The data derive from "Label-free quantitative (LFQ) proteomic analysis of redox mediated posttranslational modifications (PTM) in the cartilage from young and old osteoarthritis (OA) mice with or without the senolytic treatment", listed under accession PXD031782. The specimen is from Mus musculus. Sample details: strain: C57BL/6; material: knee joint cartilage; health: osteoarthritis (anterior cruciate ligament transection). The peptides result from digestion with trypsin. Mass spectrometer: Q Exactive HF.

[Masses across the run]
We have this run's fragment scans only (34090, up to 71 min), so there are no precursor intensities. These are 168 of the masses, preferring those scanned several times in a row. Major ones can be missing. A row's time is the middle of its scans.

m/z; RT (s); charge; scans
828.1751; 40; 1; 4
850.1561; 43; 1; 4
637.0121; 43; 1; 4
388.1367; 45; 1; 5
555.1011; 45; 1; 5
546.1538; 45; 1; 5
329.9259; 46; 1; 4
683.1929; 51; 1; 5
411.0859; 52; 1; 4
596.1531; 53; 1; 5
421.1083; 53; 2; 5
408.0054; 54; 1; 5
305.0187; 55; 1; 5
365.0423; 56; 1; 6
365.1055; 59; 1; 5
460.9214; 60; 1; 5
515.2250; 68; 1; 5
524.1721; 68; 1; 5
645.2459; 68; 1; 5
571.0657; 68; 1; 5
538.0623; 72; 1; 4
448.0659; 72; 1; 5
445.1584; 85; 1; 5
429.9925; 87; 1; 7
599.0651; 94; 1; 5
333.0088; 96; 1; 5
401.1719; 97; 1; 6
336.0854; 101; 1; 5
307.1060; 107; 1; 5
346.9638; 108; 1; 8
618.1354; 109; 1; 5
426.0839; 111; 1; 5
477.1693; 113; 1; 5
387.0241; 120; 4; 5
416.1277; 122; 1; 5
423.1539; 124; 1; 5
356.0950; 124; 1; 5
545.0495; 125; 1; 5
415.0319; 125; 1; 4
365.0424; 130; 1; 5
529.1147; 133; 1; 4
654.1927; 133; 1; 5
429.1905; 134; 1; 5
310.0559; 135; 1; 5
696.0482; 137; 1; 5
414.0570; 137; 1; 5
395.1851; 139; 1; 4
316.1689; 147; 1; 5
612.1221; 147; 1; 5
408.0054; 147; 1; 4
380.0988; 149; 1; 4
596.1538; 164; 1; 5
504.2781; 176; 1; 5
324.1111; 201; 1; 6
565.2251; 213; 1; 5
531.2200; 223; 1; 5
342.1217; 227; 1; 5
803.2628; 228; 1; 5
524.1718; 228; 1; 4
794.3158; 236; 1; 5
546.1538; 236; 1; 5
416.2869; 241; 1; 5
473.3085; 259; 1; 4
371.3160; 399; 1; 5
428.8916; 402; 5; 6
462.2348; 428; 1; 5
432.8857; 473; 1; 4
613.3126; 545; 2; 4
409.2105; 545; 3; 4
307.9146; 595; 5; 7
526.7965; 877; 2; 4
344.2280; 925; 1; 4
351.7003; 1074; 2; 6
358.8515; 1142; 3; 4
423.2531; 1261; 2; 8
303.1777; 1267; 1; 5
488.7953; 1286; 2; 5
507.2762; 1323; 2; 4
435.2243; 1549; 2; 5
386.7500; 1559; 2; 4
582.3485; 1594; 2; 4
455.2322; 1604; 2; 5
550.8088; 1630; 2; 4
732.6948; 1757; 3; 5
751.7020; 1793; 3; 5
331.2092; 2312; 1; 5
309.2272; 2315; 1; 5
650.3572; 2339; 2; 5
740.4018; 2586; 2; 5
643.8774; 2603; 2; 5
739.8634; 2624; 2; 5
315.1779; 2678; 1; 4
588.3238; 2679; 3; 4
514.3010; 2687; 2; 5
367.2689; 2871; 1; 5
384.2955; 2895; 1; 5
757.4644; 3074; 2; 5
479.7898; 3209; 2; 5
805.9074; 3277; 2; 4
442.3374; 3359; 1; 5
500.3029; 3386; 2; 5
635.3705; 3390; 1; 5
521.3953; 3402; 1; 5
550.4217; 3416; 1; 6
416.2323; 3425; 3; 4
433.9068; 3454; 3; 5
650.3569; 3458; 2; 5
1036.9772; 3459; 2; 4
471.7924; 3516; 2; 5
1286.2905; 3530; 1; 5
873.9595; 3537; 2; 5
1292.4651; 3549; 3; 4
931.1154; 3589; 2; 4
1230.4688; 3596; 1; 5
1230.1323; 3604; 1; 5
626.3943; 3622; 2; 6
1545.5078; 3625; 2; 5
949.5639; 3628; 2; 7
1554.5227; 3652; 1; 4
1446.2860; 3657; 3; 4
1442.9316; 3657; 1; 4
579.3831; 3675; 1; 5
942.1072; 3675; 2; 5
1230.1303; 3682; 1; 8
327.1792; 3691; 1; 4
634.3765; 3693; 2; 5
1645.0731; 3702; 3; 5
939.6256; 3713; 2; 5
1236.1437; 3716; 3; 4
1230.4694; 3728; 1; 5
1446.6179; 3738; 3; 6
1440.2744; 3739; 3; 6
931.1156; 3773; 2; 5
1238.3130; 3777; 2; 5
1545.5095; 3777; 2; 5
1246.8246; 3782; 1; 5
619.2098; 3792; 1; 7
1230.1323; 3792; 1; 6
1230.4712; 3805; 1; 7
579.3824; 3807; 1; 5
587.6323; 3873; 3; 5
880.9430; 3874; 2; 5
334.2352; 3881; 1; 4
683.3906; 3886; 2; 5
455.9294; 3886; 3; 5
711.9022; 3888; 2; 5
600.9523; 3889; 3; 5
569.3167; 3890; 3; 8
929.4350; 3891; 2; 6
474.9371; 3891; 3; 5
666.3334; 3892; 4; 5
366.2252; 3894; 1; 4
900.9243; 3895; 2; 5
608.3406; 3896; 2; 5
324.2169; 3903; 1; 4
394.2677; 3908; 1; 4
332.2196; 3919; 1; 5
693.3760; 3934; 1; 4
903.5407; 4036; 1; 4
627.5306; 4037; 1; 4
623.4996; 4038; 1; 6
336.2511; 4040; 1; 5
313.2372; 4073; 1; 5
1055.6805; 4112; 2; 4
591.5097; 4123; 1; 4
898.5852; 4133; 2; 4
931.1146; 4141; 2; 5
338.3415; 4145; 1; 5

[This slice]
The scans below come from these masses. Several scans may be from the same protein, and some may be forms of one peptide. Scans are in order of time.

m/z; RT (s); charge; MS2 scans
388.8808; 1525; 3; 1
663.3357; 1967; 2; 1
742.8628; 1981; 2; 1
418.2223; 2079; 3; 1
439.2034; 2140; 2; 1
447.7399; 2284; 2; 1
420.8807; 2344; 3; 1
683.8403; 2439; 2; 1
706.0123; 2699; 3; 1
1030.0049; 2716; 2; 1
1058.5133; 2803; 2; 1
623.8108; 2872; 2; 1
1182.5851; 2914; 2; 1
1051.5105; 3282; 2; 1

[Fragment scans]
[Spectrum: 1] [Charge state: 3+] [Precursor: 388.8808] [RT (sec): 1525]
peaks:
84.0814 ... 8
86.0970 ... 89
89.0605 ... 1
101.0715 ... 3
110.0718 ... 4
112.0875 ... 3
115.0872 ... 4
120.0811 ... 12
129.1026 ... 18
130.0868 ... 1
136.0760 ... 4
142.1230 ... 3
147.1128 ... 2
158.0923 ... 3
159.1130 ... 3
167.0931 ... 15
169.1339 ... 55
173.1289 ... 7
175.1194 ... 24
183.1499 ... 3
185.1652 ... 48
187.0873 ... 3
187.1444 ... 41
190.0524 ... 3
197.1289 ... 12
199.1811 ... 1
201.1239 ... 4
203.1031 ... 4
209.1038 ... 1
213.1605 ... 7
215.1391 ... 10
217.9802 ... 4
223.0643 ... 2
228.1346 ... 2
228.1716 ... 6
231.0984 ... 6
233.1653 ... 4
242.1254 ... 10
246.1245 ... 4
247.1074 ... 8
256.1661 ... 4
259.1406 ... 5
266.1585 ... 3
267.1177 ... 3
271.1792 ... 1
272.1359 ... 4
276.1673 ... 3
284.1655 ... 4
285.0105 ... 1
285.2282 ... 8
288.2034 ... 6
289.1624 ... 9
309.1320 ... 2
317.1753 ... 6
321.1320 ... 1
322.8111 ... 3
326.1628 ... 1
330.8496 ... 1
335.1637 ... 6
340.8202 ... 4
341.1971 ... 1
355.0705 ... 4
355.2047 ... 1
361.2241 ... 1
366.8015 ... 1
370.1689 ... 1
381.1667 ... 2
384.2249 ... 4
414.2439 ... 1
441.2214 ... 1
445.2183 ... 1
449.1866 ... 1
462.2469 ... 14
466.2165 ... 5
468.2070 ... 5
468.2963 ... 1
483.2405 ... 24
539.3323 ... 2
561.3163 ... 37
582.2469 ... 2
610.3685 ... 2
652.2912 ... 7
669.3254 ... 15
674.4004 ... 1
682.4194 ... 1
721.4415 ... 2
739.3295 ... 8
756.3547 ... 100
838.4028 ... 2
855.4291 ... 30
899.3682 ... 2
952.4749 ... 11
Call: VLPVSWH[Carbamidomethyl]NR - 0.90
What each peak is: imm(L/I) 86.0970, imm(H) 110.0718, imm(R-NH3) 112.0875, y1-NH3+ 158.0923, PV-CO internal 169.1339, y1+ 175.1194, a2+ 185.1652, PV internal 197.1289, b2+ 213.1605, y3++ 242.1254, y2-NH3+ 272.1359, y2+ 289.1624, H[Carbamidomethyl]N internal 309.1320, y4++ 335.1637, y5-NH3++ 370.1689, WH[Carbamidomethyl] internal 381.1667, y3-NH3+ 466.2165, y3+ 483.2405, SWH[Carbamidomethyl]N internal 582.2469, y4-NH3+ 652.2912, y4+ 669.3254, y5-NH3+ 739.3295, y5+ 756.3547, y6-NH3+ 838.4028, y6+ 855.4291, y7+ 952.4749

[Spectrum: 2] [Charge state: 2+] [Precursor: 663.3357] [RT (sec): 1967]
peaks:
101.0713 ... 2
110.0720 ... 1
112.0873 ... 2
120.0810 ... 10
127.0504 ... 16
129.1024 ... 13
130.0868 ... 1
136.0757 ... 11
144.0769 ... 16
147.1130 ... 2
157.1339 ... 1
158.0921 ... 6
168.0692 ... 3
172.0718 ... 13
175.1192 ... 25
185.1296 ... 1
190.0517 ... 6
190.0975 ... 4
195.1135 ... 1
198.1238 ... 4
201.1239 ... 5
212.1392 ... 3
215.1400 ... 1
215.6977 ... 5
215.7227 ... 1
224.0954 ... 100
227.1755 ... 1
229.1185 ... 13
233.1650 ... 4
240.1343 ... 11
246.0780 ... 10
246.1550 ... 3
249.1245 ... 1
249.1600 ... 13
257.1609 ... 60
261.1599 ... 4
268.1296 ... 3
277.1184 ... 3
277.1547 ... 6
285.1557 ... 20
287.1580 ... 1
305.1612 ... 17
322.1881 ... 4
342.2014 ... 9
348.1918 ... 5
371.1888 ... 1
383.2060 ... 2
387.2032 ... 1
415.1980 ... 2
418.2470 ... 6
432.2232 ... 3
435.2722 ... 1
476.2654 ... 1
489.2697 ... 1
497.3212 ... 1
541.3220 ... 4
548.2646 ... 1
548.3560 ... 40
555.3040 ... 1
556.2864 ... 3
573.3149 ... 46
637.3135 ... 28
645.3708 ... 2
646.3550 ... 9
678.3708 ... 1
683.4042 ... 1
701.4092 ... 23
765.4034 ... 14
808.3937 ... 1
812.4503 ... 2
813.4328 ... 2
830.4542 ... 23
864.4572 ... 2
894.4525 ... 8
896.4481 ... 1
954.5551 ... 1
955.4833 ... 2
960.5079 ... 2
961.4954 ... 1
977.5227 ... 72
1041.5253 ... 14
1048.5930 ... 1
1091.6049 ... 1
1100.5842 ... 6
Call: [Carbamidomethyl]-NIFEKPFM[Oxidation]AR - 0.80 or [Carbamidomethyl]-NIFEKP[Oxidation]FMAR - 0.05
What each peak is for the first candidate: imm(R-NH3) 112.0873, imm(F) 120.0810, a1+ 144.0769, y1-NH3+ 158.0921, b1+ 172.0718, y1+ 175.1192, y2+ 246.1550, a2+ 257.1609, b2-NH3+ 268.1296, b2+ 285.1557, y6++ 383.2060, b3-NH3+ 415.1980, b3+ 432.2232, y4-CH4SO+ 476.2654, y5-CH4SO+ 573.3149, y5+ 637.3135, y6-CH4SO+ 701.4092, y6+ 765.4034, y7-CH4SO+ 830.4542, y7+ 894.4525, y8-CH4SO+ 977.5227, y8+ 1041.5253

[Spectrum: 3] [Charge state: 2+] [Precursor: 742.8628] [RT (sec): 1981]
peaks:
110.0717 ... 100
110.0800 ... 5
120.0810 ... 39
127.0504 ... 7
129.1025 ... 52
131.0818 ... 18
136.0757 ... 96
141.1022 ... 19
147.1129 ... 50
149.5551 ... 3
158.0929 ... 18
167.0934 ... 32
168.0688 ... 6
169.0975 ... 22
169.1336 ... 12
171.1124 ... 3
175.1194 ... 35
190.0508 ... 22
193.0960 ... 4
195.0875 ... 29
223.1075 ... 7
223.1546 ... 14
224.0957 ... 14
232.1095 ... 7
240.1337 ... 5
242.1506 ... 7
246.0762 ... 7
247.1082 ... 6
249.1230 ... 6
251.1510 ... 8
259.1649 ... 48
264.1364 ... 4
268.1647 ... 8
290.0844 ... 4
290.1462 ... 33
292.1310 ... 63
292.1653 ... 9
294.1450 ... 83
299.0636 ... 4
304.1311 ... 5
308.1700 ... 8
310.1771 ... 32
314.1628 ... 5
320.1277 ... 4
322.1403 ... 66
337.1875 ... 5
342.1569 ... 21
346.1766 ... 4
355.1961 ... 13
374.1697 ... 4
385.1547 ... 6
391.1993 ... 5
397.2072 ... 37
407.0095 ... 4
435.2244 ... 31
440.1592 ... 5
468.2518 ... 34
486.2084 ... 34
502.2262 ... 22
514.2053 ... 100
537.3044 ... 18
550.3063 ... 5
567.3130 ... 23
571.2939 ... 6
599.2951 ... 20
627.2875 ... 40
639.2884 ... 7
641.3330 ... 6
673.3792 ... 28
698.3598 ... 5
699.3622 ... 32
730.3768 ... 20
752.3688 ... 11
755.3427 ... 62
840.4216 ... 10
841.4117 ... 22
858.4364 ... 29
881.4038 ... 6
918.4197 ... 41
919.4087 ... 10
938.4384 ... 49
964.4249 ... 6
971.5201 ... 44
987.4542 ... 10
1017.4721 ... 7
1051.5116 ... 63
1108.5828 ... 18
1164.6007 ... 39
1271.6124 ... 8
Call: [Carbamidomethyl]-DFGHIQYVASYK - 0.45 or DFGH[Carbamidomethyl]IQYVASYK - 0.15
What each peak is for the first candidate: imm(H) 110.0717, imm(F) 120.0810, y1-H2O+ 129.1025, imm(Y) 136.0757, y1+ 147.1129, GH-CO internal 167.0934, VA internal 171.1124, GH internal 195.0875, HI-CO internal 223.1546, IQ internal 242.1506, HI internal 251.1510, a2+ 292.1310, y2-H2O+ 292.1653, ASY-H2O internal 304.1311, GHI internal 308.1700, y2+ 310.1771, b2+ 320.1277, ASY internal 322.1403, FGH internal 342.1569, QYV internal 391.1993, y3+ 397.2072, y4+ 468.2518, a4+ 486.2084, b4+ 514.2053, y5+ 567.3130, a5+ 599.2951, b5+ 627.2875, y6+ 730.3768, b6+ 755.3427, y7-H2O+ 840.4216, y7-NH3+ 841.4117, y7+ 858.4364, b7+ 918.4197, y8+ 971.5201, b8+ 1017.4721, y9+ 1108.5828

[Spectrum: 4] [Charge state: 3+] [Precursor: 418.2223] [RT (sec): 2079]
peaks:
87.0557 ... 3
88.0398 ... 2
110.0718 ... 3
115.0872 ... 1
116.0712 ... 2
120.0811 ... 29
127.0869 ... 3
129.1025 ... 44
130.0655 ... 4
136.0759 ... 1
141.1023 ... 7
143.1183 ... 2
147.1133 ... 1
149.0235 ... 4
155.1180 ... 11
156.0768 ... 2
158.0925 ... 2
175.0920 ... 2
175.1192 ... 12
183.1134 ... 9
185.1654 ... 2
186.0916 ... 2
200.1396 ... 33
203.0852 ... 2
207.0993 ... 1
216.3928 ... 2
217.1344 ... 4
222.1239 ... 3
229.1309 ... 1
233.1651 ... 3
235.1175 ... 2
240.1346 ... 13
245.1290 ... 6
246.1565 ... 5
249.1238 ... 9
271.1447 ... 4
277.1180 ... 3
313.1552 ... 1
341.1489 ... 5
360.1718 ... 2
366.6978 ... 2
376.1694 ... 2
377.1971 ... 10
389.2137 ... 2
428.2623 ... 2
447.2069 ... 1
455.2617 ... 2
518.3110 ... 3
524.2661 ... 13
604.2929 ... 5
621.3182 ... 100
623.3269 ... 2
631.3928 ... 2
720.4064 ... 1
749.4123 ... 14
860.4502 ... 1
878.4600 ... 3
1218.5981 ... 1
Call: NIFEKPFMAR - 0.99
What each peak is: a1+ 87.0557, imm(F) 120.0811, y1-NH3+ 158.0925, MA-CO internal 175.0920, y1+ 175.1192, a2+ 200.1396, MA internal 203.0852, PF-CO internal 217.1344, y2-NH3+ 229.1309, PF internal 245.1290, y2+ 246.1565, FE-CO internal 249.1238, FE internal 277.1180, y3-NH3+ 360.1718, y6-NH3++ 366.6978, PFM internal 376.1694, y3+ 377.1971, PFMA internal 447.2069, y4+ 524.2661, y5-NH3+ 604.2929, y5+ 621.3182, y6+ 749.4123, y7-H2O+ 860.4502, y7+ 878.4600

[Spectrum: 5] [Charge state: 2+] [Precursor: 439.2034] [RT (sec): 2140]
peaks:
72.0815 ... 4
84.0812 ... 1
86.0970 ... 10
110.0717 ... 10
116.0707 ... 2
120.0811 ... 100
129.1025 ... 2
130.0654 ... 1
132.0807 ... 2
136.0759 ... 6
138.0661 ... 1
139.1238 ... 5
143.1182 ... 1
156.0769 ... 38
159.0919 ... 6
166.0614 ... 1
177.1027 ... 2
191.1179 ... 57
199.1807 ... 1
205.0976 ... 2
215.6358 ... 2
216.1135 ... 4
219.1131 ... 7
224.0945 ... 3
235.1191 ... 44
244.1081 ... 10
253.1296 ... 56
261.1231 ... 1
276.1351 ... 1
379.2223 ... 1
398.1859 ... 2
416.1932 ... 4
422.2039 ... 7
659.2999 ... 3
Call: AFGWYPH - 0.90
What each peak is: imm(H) 110.0717, imm(F) 120.0811, imm(Y) 136.0759, y1-H2O+ 138.0661, y1+ 156.0769, imm(W) 159.0919, FG-CO internal 177.1027, a2+ 191.1179, FG internal 205.0976, GW-CO internal 216.1135, b2+ 219.1131, y2-H2O+ 235.1191, GW internal 244.1081, y2+ 253.1296, YP internal 261.1231, b3+ 276.1351, y3-H2O+ 398.1859, y3+ 416.1932, y5+ 659.2999

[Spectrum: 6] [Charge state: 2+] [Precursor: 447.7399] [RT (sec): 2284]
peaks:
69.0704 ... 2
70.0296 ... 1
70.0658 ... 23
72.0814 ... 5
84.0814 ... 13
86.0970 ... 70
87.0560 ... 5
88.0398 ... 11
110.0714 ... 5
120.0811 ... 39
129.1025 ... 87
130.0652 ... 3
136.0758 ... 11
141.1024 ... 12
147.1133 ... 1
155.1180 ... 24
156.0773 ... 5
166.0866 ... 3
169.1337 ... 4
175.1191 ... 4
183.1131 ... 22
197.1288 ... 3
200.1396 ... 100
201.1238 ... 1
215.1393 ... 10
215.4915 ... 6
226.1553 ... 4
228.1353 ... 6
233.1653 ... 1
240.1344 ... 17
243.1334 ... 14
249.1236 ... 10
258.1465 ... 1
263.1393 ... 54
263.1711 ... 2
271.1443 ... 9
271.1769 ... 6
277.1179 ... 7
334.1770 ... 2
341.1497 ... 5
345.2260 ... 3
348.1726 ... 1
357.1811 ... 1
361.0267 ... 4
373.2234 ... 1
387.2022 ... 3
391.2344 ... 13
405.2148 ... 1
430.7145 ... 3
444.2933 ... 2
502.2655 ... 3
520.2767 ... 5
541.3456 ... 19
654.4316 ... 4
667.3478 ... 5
Compared with scan 4, the neutral mass is about 358.18 Da lighter. Moved by the same mass: scan 4's y4+ to 166.0866 (y1+ here), y5+ to 263.1393 (y2+ here), y6+ to 391.2344 (y3+ here), y7+ to 520.2767 (y4+ here).
Call: NIFEKPF - 0.95
What each peak is: imm(P) 70.0658, imm(K-NH3) 84.0814, imm(L/I) 86.0970, a1+ 87.0560, imm(F) 120.0811, y1+ 166.0866, a2+ 200.1396, KP internal 226.1553, b2+ 228.1353, EK-H2O internal 240.1344, FE-CO internal 249.1236, EK internal 258.1465, y2+ 263.1393, FE internal 277.1179, y5++ 334.1770, y3-H2O+ 373.2234, FEK-H2O internal 387.2022, y3+ 391.2344, FEK internal 405.2148, y4-H2O+ 502.2655, y4+ 520.2767, y5+ 667.3478

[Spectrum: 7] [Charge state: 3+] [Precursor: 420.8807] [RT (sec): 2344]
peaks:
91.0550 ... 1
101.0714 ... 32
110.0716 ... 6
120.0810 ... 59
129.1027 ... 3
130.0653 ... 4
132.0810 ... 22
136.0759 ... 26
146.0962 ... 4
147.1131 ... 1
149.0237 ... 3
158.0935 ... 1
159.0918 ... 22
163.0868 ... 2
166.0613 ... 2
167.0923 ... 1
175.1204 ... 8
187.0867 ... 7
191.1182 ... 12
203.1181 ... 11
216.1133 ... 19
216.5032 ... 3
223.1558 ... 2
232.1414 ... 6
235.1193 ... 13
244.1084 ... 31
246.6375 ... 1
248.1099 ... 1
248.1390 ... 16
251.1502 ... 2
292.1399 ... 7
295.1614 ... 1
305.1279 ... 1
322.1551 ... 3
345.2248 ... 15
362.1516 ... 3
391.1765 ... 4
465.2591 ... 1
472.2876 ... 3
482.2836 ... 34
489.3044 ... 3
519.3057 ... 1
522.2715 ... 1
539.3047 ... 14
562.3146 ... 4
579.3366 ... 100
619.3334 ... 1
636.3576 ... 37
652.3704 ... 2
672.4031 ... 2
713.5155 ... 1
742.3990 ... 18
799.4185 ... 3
Call: [Carbamidomethyl]-AFGWYPHLGR - 0.70
What each peak is: a1+ 101.0714, imm(H) 110.0716, imm(F) 120.0810, imm(Y) 136.0759, y1-NH3+ 158.0935, imm(W) 159.0918, y1+ 175.1204, GW-CO internal 216.1133, HL-CO internal 223.1558, y2+ 232.1414, PH internal 235.1193, GW internal 244.1084, a2+ 248.1390, HL internal 251.1502, y3+ 345.2248, FGW internal 391.1765, y4-NH3+ 465.2591, y4+ 482.2836, y5-NH3+ 562.3146, y5+ 579.3366, y6+ 742.3990

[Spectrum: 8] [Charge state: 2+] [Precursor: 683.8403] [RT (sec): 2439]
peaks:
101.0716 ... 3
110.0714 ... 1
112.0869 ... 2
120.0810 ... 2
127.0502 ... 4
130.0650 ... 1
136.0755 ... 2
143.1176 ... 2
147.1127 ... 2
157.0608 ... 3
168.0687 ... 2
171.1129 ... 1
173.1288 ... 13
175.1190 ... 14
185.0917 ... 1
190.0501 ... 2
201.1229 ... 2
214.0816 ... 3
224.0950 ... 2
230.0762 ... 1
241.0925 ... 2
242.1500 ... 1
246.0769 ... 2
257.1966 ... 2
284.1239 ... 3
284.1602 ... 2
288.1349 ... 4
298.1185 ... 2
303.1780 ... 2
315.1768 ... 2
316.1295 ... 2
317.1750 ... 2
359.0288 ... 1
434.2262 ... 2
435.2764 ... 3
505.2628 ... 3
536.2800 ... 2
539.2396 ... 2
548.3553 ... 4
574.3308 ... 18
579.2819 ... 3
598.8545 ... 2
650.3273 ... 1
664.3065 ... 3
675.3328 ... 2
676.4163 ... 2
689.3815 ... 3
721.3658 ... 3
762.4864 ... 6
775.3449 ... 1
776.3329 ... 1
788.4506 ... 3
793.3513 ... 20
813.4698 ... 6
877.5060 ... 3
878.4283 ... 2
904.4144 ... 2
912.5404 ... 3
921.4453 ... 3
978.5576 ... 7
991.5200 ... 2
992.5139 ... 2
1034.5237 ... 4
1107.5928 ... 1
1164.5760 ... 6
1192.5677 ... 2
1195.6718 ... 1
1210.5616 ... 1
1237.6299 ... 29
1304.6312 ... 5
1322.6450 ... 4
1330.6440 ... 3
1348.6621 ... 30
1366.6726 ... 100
Call: EWLQVDLGTQR and a sodium ion in place of a proton (+21.982 Da), position not fixed by the fragments - 0.90
What each peak is: imm(Q) 101.0716, imm(R-NH3) 112.0869, y1+ 175.1190, a2+ 288.1349, b2-H2O+ 298.1185, y2+ 303.1780, b2+ 316.1295, y5+ 574.3308, precursor-NH3++ 675.3328, b6-H2O+ 775.3449, b6+ 793.3513, y8-NH3+ 921.4453, y9-NH3+ 1034.5237, b10+ 1192.5677, y10+ 1237.6299, precursor+ 1366.6726

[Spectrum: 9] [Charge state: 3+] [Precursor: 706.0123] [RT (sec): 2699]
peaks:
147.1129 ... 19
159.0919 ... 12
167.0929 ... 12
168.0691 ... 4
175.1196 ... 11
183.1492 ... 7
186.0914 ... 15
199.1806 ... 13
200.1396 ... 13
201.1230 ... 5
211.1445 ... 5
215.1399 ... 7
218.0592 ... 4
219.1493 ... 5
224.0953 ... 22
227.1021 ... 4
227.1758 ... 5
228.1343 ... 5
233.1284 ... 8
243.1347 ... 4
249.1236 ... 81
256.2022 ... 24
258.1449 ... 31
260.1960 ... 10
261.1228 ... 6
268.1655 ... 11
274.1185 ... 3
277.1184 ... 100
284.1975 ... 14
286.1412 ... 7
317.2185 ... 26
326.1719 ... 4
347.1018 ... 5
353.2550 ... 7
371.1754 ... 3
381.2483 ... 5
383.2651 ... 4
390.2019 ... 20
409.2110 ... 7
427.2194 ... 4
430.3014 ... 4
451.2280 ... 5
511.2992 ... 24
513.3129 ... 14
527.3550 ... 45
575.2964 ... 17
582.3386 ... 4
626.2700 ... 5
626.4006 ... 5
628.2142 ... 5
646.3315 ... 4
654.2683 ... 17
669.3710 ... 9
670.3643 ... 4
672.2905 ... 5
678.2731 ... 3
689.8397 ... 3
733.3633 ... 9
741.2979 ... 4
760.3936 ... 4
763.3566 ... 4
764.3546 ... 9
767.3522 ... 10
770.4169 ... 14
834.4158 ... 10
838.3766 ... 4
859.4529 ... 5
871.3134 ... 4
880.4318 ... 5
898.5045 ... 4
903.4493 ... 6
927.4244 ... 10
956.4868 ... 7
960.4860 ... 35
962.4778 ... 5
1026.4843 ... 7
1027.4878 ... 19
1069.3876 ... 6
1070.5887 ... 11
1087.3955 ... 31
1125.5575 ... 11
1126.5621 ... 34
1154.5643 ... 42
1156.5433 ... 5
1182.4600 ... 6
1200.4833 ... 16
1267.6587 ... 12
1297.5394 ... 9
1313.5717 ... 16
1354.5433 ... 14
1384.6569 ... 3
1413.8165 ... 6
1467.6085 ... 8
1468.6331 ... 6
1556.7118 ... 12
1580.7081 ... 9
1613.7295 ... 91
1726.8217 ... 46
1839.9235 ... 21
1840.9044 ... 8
Call: FELLGC[Carbamidomethyl]ELH[Carbamidomethyl]GC[Carbamidomethyl]SEPLGLK - 0.90
What each peak is: y1+ 147.1129, PL-CO internal 183.1492, LL-CO internal 199.1806, PL internal 211.1445, EL-CO internal 215.1399, GC[Carbamidomethyl] internal 218.0592, EP internal 227.1021, LL internal 227.1758, EL internal 243.1347, a2+ 249.1236, y2+ 260.1960, PLG internal 268.1655, b2+ 277.1184, LLG internal 284.1975, y3+ 317.2185, GC[Carbamidomethyl]E internal 347.1018, PLGL internal 381.2483, b3+ 390.2019, SEPL internal 427.2194, y4+ 430.3014, y5+ 527.3550, y12-H2O++ 689.8397, y8+ 903.4493, y9+ 960.4860, b8+ 962.4778, y10+ 1154.5643, b9+ 1156.5433, y11+ 1267.6587, y13+ 1556.7118, y14+ 1613.7295, y15+ 1726.8217, y16+ 1839.9235

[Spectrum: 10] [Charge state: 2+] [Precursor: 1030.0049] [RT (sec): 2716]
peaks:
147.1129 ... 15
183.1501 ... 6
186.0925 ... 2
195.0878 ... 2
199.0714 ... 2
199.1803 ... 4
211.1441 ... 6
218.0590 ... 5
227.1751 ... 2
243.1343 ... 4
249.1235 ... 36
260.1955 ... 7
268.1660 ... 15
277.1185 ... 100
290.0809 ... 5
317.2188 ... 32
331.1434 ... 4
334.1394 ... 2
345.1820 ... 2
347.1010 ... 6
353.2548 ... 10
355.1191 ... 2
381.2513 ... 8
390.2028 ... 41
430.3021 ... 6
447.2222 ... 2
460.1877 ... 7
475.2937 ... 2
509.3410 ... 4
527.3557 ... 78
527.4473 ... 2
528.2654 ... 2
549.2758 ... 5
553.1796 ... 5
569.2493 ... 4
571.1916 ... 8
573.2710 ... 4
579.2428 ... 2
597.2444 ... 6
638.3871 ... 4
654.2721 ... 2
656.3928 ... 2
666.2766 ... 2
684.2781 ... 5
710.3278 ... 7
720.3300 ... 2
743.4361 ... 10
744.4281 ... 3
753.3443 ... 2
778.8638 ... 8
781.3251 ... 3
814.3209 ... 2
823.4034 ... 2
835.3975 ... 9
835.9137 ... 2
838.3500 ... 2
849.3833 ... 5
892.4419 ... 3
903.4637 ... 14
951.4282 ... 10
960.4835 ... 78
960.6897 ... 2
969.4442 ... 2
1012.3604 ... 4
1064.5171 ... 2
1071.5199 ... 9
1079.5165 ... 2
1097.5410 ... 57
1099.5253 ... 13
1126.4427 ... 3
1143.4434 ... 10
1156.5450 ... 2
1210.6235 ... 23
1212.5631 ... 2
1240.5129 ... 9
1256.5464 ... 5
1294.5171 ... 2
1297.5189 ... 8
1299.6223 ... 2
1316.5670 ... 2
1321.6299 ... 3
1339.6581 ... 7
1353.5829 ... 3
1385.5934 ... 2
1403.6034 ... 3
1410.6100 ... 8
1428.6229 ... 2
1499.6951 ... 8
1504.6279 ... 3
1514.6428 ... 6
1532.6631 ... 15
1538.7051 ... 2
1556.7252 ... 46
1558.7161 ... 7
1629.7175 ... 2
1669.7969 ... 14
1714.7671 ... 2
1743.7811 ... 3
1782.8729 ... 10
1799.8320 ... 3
Against scan 9, the neutral mass is about 57.02 Da lighter. Shared peaks include scan 9's b3+, y1+, y2+, y3+, y4+, y5+, y8+ and y9+. Moved by the same mass: that scan's b9+ to 1099.5253, y10+ to 1097.5410, y11+ to 1210.6235, y13+ to 1499.6951, y14+ to 1556.7252.
Call: FELLGC[Carbamidomethyl]ELHGC[Carbamidomethyl]SEPLGLK - 0.99
What each peak is: y1+ 147.1129, PL-CO internal 183.1501, HG internal 195.0878, LL-CO internal 199.1803, PL internal 211.1441, GC[Carbamidomethyl] internal 218.0590, LL internal 227.1751, EL internal 243.1343, a2+ 249.1235, y2+ 260.1955, PLG internal 268.1660, b2+ 277.1185, C[Carbamidomethyl]E internal 290.0809, y3+ 317.2188, LGC[Carbamidomethyl] internal 331.1434, GC[Carbamidomethyl]E internal 347.1010, HGC[Carbamidomethyl] internal 355.1191, PLGL internal 381.2513, b3+ 390.2028, y4+ 430.3021, LGC[Carbamidomethyl]E internal 460.1877, y5+ 527.3557, y10++ 549.2758, y6-H2O+ 638.3871, y6+ 656.3928, b6+ 720.3300, y7+ 743.4361, y14++ 778.8638, y15++ 835.3975, b7+ 849.3833, y8+ 903.4637, y9+ 960.4835, y10-H2O+ 1079.5165, y10+ 1097.5410, b9+ 1099.5253, b10+ 1156.5450, y11+ 1210.6235, b11+ 1316.5670, y12+ 1339.6581, b12-H2O+ 1385.5934, b12+ 1403.6034, y13+ 1499.6951, b13-H2O+ 1514.6428, b13+ 1532.6631, y14-H2O+ 1538.7051, y14+ 1556.7252, b14+ 1629.7175, y15+ 1669.7969, y16+ 1782.8729, b16+ 1799.8320

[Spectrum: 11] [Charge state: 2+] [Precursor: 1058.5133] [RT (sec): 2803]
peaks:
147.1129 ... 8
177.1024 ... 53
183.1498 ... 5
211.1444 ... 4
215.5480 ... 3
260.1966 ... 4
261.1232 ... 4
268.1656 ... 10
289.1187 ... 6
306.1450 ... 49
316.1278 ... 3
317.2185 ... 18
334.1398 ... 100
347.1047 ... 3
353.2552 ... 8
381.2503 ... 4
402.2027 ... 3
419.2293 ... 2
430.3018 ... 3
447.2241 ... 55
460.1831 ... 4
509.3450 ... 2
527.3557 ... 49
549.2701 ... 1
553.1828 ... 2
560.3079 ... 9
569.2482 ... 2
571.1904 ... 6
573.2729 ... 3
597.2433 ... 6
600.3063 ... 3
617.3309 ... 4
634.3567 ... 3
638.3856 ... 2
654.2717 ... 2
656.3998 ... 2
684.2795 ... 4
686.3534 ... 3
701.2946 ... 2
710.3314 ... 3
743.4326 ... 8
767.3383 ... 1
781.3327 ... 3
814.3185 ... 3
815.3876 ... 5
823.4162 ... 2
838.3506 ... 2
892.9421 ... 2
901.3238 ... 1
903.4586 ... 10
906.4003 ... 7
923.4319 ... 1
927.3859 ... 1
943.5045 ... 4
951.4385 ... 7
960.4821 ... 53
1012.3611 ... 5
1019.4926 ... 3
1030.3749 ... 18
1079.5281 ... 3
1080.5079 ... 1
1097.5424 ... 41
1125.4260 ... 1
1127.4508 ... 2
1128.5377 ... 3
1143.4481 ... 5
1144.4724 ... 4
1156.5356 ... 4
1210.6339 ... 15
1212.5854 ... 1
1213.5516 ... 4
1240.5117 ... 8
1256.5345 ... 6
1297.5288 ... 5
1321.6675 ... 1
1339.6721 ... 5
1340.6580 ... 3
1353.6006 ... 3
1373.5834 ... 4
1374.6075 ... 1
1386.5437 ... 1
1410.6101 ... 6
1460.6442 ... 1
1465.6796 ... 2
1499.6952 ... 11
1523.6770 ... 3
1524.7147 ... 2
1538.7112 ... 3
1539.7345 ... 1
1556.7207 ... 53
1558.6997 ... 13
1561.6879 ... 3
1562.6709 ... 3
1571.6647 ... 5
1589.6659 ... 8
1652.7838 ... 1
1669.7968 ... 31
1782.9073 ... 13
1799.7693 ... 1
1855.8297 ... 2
Same neutral mass as scan 9, at another charge, but 2 min later. A modification may sit on another residue here, which would move the fragments between the two sites. Recurring here: that scan's b9+, y1+, y2+, y3+, y4+, y5+, y8+ and y9+.
Call: [Carbamidomethyl]-FELLGC[Carbamidomethyl]ELHGC[Carbamidomethyl]SEPLGLK - 0.70
What each peak is: y1+ 147.1129, a1+ 177.1024, PL-CO internal 183.1498, PL internal 211.1444, y2+ 260.1966, PLG internal 268.1656, a2+ 306.1450, b2-H2O+ 316.1278, y3+ 317.2185, b2+ 334.1398, GC[Carbamidomethyl]E internal 347.1047, PLGL internal 381.2503, a3+ 419.2293, y4+ 430.3018, b3+ 447.2241, LGC[Carbamidomethyl]E internal 460.1831, y5+ 527.3557, y10++ 549.2701, b4+ 560.3079, b5+ 617.3309, y6-H2O+ 638.3856, y6+ 656.3998, y7+ 743.4326, y8+ 903.4586, b7+ 906.4003, y9+ 960.4821, b8+ 1019.4926, y10-H2O+ 1079.5281, y10-NH3+ 1080.5079, y10+ 1097.5424, b9+ 1156.5356, y11+ 1210.6339, b10+ 1213.5516, y12-H2O+ 1321.6675, y12+ 1339.6721, b11+ 1373.5834, b12+ 1460.6442, y13+ 1499.6952, y14-H2O+ 1538.7112, y14+ 1556.7207, a13+ 1561.6879, b13-H2O+ 1571.6647, b13+ 1589.6659, y15-NH3+ 1652.7838, y15+ 1669.7968, y16+ 1782.9073

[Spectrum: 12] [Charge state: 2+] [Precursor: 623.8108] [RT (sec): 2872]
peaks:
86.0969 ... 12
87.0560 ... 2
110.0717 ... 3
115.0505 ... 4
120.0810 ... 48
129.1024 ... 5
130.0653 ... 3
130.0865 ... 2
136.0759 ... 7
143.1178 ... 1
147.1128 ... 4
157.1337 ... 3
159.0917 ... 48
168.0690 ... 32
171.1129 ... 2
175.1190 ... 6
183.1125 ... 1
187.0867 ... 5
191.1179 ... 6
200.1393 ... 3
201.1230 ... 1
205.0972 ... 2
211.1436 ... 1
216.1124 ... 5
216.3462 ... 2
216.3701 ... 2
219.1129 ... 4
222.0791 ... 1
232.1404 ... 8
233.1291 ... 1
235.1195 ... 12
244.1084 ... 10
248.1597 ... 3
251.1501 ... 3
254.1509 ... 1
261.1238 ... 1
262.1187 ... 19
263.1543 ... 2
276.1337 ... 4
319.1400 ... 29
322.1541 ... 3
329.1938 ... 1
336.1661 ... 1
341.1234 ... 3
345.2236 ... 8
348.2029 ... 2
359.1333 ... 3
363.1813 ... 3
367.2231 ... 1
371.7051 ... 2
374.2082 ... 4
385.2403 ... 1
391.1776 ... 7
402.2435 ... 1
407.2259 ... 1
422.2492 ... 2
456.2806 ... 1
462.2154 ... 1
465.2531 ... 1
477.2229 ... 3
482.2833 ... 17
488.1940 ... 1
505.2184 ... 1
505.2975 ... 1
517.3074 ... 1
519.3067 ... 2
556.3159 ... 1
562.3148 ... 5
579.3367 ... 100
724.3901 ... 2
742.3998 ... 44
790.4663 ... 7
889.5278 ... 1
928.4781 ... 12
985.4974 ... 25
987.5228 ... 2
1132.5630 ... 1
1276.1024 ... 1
Call: [Carbamyl]-AFGWYPHLGR - 0.85
What each peak is: imm(L/I) 86.0969, a1+ 87.0560, imm(H) 110.0717, b1+ 115.0505, imm(F) 120.0810, imm(Y) 136.0759, LG-CO internal 143.1178, imm(W) 159.0917, LG internal 171.1129, y1+ 175.1190, FG internal 205.0972, y2+ 232.1404, YP-CO internal 233.1291, PH internal 235.1195, b2-H2O+ 244.1084, HL internal 251.1501, YP internal 261.1238, b2+ 262.1187, b3+ 319.1400, y3+ 345.2236, PHL internal 348.2029, y6++ 371.7051, FGW internal 391.1776, y4-NH3+ 465.2531, a4+ 477.2229, y4+ 482.2833, b4+ 505.2184, y5-NH3+ 562.3148, y5+ 579.3367, y6+ 742.3998, y7+ 928.4781, y8+ 985.4974, y9+ 1132.5630

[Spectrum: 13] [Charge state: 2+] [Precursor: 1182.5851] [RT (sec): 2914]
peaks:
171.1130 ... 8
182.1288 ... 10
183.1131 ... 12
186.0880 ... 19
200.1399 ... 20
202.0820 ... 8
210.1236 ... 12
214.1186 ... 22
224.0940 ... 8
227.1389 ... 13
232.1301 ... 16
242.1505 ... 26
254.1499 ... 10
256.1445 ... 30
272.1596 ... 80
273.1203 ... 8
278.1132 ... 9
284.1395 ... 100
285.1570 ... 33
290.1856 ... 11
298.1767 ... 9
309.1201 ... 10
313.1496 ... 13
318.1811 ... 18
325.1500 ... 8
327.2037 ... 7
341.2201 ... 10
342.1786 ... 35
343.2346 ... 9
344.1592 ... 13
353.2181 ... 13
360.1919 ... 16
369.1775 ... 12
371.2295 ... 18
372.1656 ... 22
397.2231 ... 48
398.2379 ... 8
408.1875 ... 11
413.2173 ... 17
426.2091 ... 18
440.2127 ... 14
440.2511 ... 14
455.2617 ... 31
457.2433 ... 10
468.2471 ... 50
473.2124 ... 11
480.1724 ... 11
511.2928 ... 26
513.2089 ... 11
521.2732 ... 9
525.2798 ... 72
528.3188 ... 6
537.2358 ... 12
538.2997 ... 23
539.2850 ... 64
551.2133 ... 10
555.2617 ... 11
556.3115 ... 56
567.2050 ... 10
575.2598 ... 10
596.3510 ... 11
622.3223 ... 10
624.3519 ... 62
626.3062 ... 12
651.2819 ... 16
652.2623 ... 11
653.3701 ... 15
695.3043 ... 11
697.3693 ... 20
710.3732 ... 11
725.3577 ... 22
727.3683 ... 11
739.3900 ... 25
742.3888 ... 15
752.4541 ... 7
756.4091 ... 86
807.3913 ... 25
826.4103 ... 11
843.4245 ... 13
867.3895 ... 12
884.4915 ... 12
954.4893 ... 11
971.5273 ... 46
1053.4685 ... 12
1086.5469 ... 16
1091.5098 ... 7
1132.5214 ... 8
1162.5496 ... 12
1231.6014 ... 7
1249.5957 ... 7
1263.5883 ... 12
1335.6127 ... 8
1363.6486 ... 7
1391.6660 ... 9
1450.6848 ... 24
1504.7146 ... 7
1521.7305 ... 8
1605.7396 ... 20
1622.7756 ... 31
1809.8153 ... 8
Call: TGIVNAWTASNYDSKPWIQVN - 0.99
What each peak is: y2-H2O+ 214.1186, y2+ 232.1301, b3-H2O+ 254.1499, b3+ 272.1596, ASN internal 273.1203, VNA internal 285.1570, IVN internal 327.2037, IQV internal 341.2201, y3-H2O+ 342.1786, a4+ 343.2346, b4-H2O+ 353.2181, y3+ 360.1919, b4+ 371.2295, NAW internal 372.1656, PWI internal 397.2231, IVNA internal 398.2379, y4-H2O+ 455.2617, b5-NH3+ 468.2471, NAWT internal 473.2124, SNYD internal 480.1724, PWIQ internal 525.2798, b6-H2O+ 538.2997, b6-NH3+ 539.2850, b6+ 556.3115, PWIQV internal 624.3519, b7-NH3+ 725.3577, y6-NH3+ 739.3900, b7+ 742.3888, y6+ 756.4091, b8-NH3+ 826.4103, b8+ 843.4245, y7+ 884.4915, y8-NH3+ 954.4893, y8+ 971.5273, y9+ 1086.5469, y10-H2O+ 1231.6014, y11+ 1363.6486, y12+ 1450.6848, y13-NH3+ 1504.7146, y13+ 1521.7305, y14-NH3+ 1605.7396, y14+ 1622.7756

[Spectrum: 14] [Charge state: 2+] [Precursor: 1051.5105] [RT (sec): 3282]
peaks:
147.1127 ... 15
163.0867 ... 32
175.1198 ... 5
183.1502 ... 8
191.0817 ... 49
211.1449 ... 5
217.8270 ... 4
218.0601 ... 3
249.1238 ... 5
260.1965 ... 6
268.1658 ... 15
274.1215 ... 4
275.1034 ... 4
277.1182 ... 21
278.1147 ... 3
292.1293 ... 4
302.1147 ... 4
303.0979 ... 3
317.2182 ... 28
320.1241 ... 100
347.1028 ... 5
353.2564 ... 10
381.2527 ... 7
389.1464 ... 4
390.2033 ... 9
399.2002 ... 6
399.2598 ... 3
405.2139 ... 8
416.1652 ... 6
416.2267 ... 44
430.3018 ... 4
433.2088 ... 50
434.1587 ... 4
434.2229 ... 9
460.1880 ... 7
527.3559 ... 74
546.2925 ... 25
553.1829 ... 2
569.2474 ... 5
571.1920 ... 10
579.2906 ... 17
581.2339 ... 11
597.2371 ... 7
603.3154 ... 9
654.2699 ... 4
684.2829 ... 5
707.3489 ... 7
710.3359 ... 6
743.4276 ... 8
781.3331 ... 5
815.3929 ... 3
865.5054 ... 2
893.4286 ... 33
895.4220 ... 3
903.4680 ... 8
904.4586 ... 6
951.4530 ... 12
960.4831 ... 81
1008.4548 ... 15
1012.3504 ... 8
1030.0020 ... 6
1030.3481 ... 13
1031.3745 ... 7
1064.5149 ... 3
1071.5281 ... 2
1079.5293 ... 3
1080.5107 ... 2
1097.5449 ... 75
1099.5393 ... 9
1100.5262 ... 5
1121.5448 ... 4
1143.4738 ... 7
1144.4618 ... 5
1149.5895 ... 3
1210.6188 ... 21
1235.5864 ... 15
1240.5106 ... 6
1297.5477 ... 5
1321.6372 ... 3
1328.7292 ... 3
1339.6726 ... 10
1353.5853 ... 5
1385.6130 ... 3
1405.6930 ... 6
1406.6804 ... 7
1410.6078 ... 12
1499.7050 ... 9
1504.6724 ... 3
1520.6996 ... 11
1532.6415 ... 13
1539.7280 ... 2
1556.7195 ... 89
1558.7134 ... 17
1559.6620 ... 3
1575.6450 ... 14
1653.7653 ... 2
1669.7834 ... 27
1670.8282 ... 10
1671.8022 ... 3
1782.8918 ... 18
Compared with scan 9, the neutral mass is about 14.01 Da lighter. Recurring here: that scan's y1+, y2+, y3+, y4+, y5+, y8+ and y9+.
Call: [Carbamyl]-FELLGC[Carbamidomethyl]ELHGC[Carbamidomethyl]SEPLGLK - 0.90
What each peak is: y1+ 147.1127, a1+ 163.0867, PL-CO internal 183.1502, b1+ 191.0817, PL internal 211.1449, GC[Carbamidomethyl] internal 218.0601, y2+ 260.1965, PLG internal 268.1658, a2+ 292.1293, b2-H2O+ 302.1147, y3+ 317.2182, b2+ 320.1241, GC[Carbamidomethyl]E internal 347.1028, PLGL internal 381.2527, a3+ 405.2139, y4+ 430.3018, b3+ 433.2088, LGC[Carbamidomethyl]E internal 460.1880, y5+ 527.3559, b4+ 546.2925, b5+ 603.3154, y7+ 743.4276, y8+ 903.4680, y9+ 960.4831, y10-H2O+ 1079.5293, y10-NH3+ 1080.5107, y10+ 1097.5449, y11+ 1210.6188, y12+ 1339.6726, y13+ 1499.7050, y14+ 1556.7195, b13+ 1575.6450, y15+ 1669.7834, y16+ 1782.8918

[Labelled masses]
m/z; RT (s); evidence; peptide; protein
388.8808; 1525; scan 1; VLPVSWH[Carbamidomethyl]NR; Mfge8
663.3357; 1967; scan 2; [Carbamidomethyl]-NIFEKPFM[Oxidation]AR (site uncertain); Mfge8
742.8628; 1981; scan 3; [Carbamidomethyl]-DFGHIQYVASYK (only a guess); Mfge8, if the peptide is right
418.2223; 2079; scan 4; NIFEKPFMAR; Mfge8
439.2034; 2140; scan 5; AFGWYPH; Mfge8
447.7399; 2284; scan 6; NIFEKPF; Mfge8
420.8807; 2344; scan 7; [Carbamidomethyl]-AFGWYPHLGR (uncertain); Mfge8, if the peptide is right
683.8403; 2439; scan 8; EWLQVDLGTQR with a sodium ion in place of a proton (+21.982 Da); the site is not settled; Mfge8
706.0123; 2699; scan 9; FELLGC[Carbamidomethyl]ELH[Carbamidomethyl]GC[Carbamidomethyl]SEPLGLK; Mfge8
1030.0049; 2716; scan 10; FELLGC[Carbamidomethyl]ELHGC[Carbamidomethyl]SEPLGLK; Mfge8
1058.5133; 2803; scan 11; [Carbamidomethyl]-FELLGC[Carbamidomethyl]ELHGC[Carbamidomethyl]SEPLGLK (uncertain); Mfge8, if the peptide is right
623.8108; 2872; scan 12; [Carbamyl]-AFGWYPHLGR; Mfge8
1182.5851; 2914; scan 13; TGIVNAWTASNYDSKPWIQVN; Mfge8
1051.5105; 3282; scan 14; [Carbamyl]-FELLGC[Carbamidomethyl]ELHGC[Carbamidomethyl]SEPLGLK; Mfge8

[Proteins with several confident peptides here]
- Scans 1, 2, 4, 5, 6, 8, 9, 10, 12, 13 and 14: 8 peptides of Lactadherin (Mfge8, P21956). These scans cover residues 189-209, 298-315, 337-346, 365-375, 432-441 and 445-453 of its 463 residues. Scans 3, 7 and 11 may belong here too.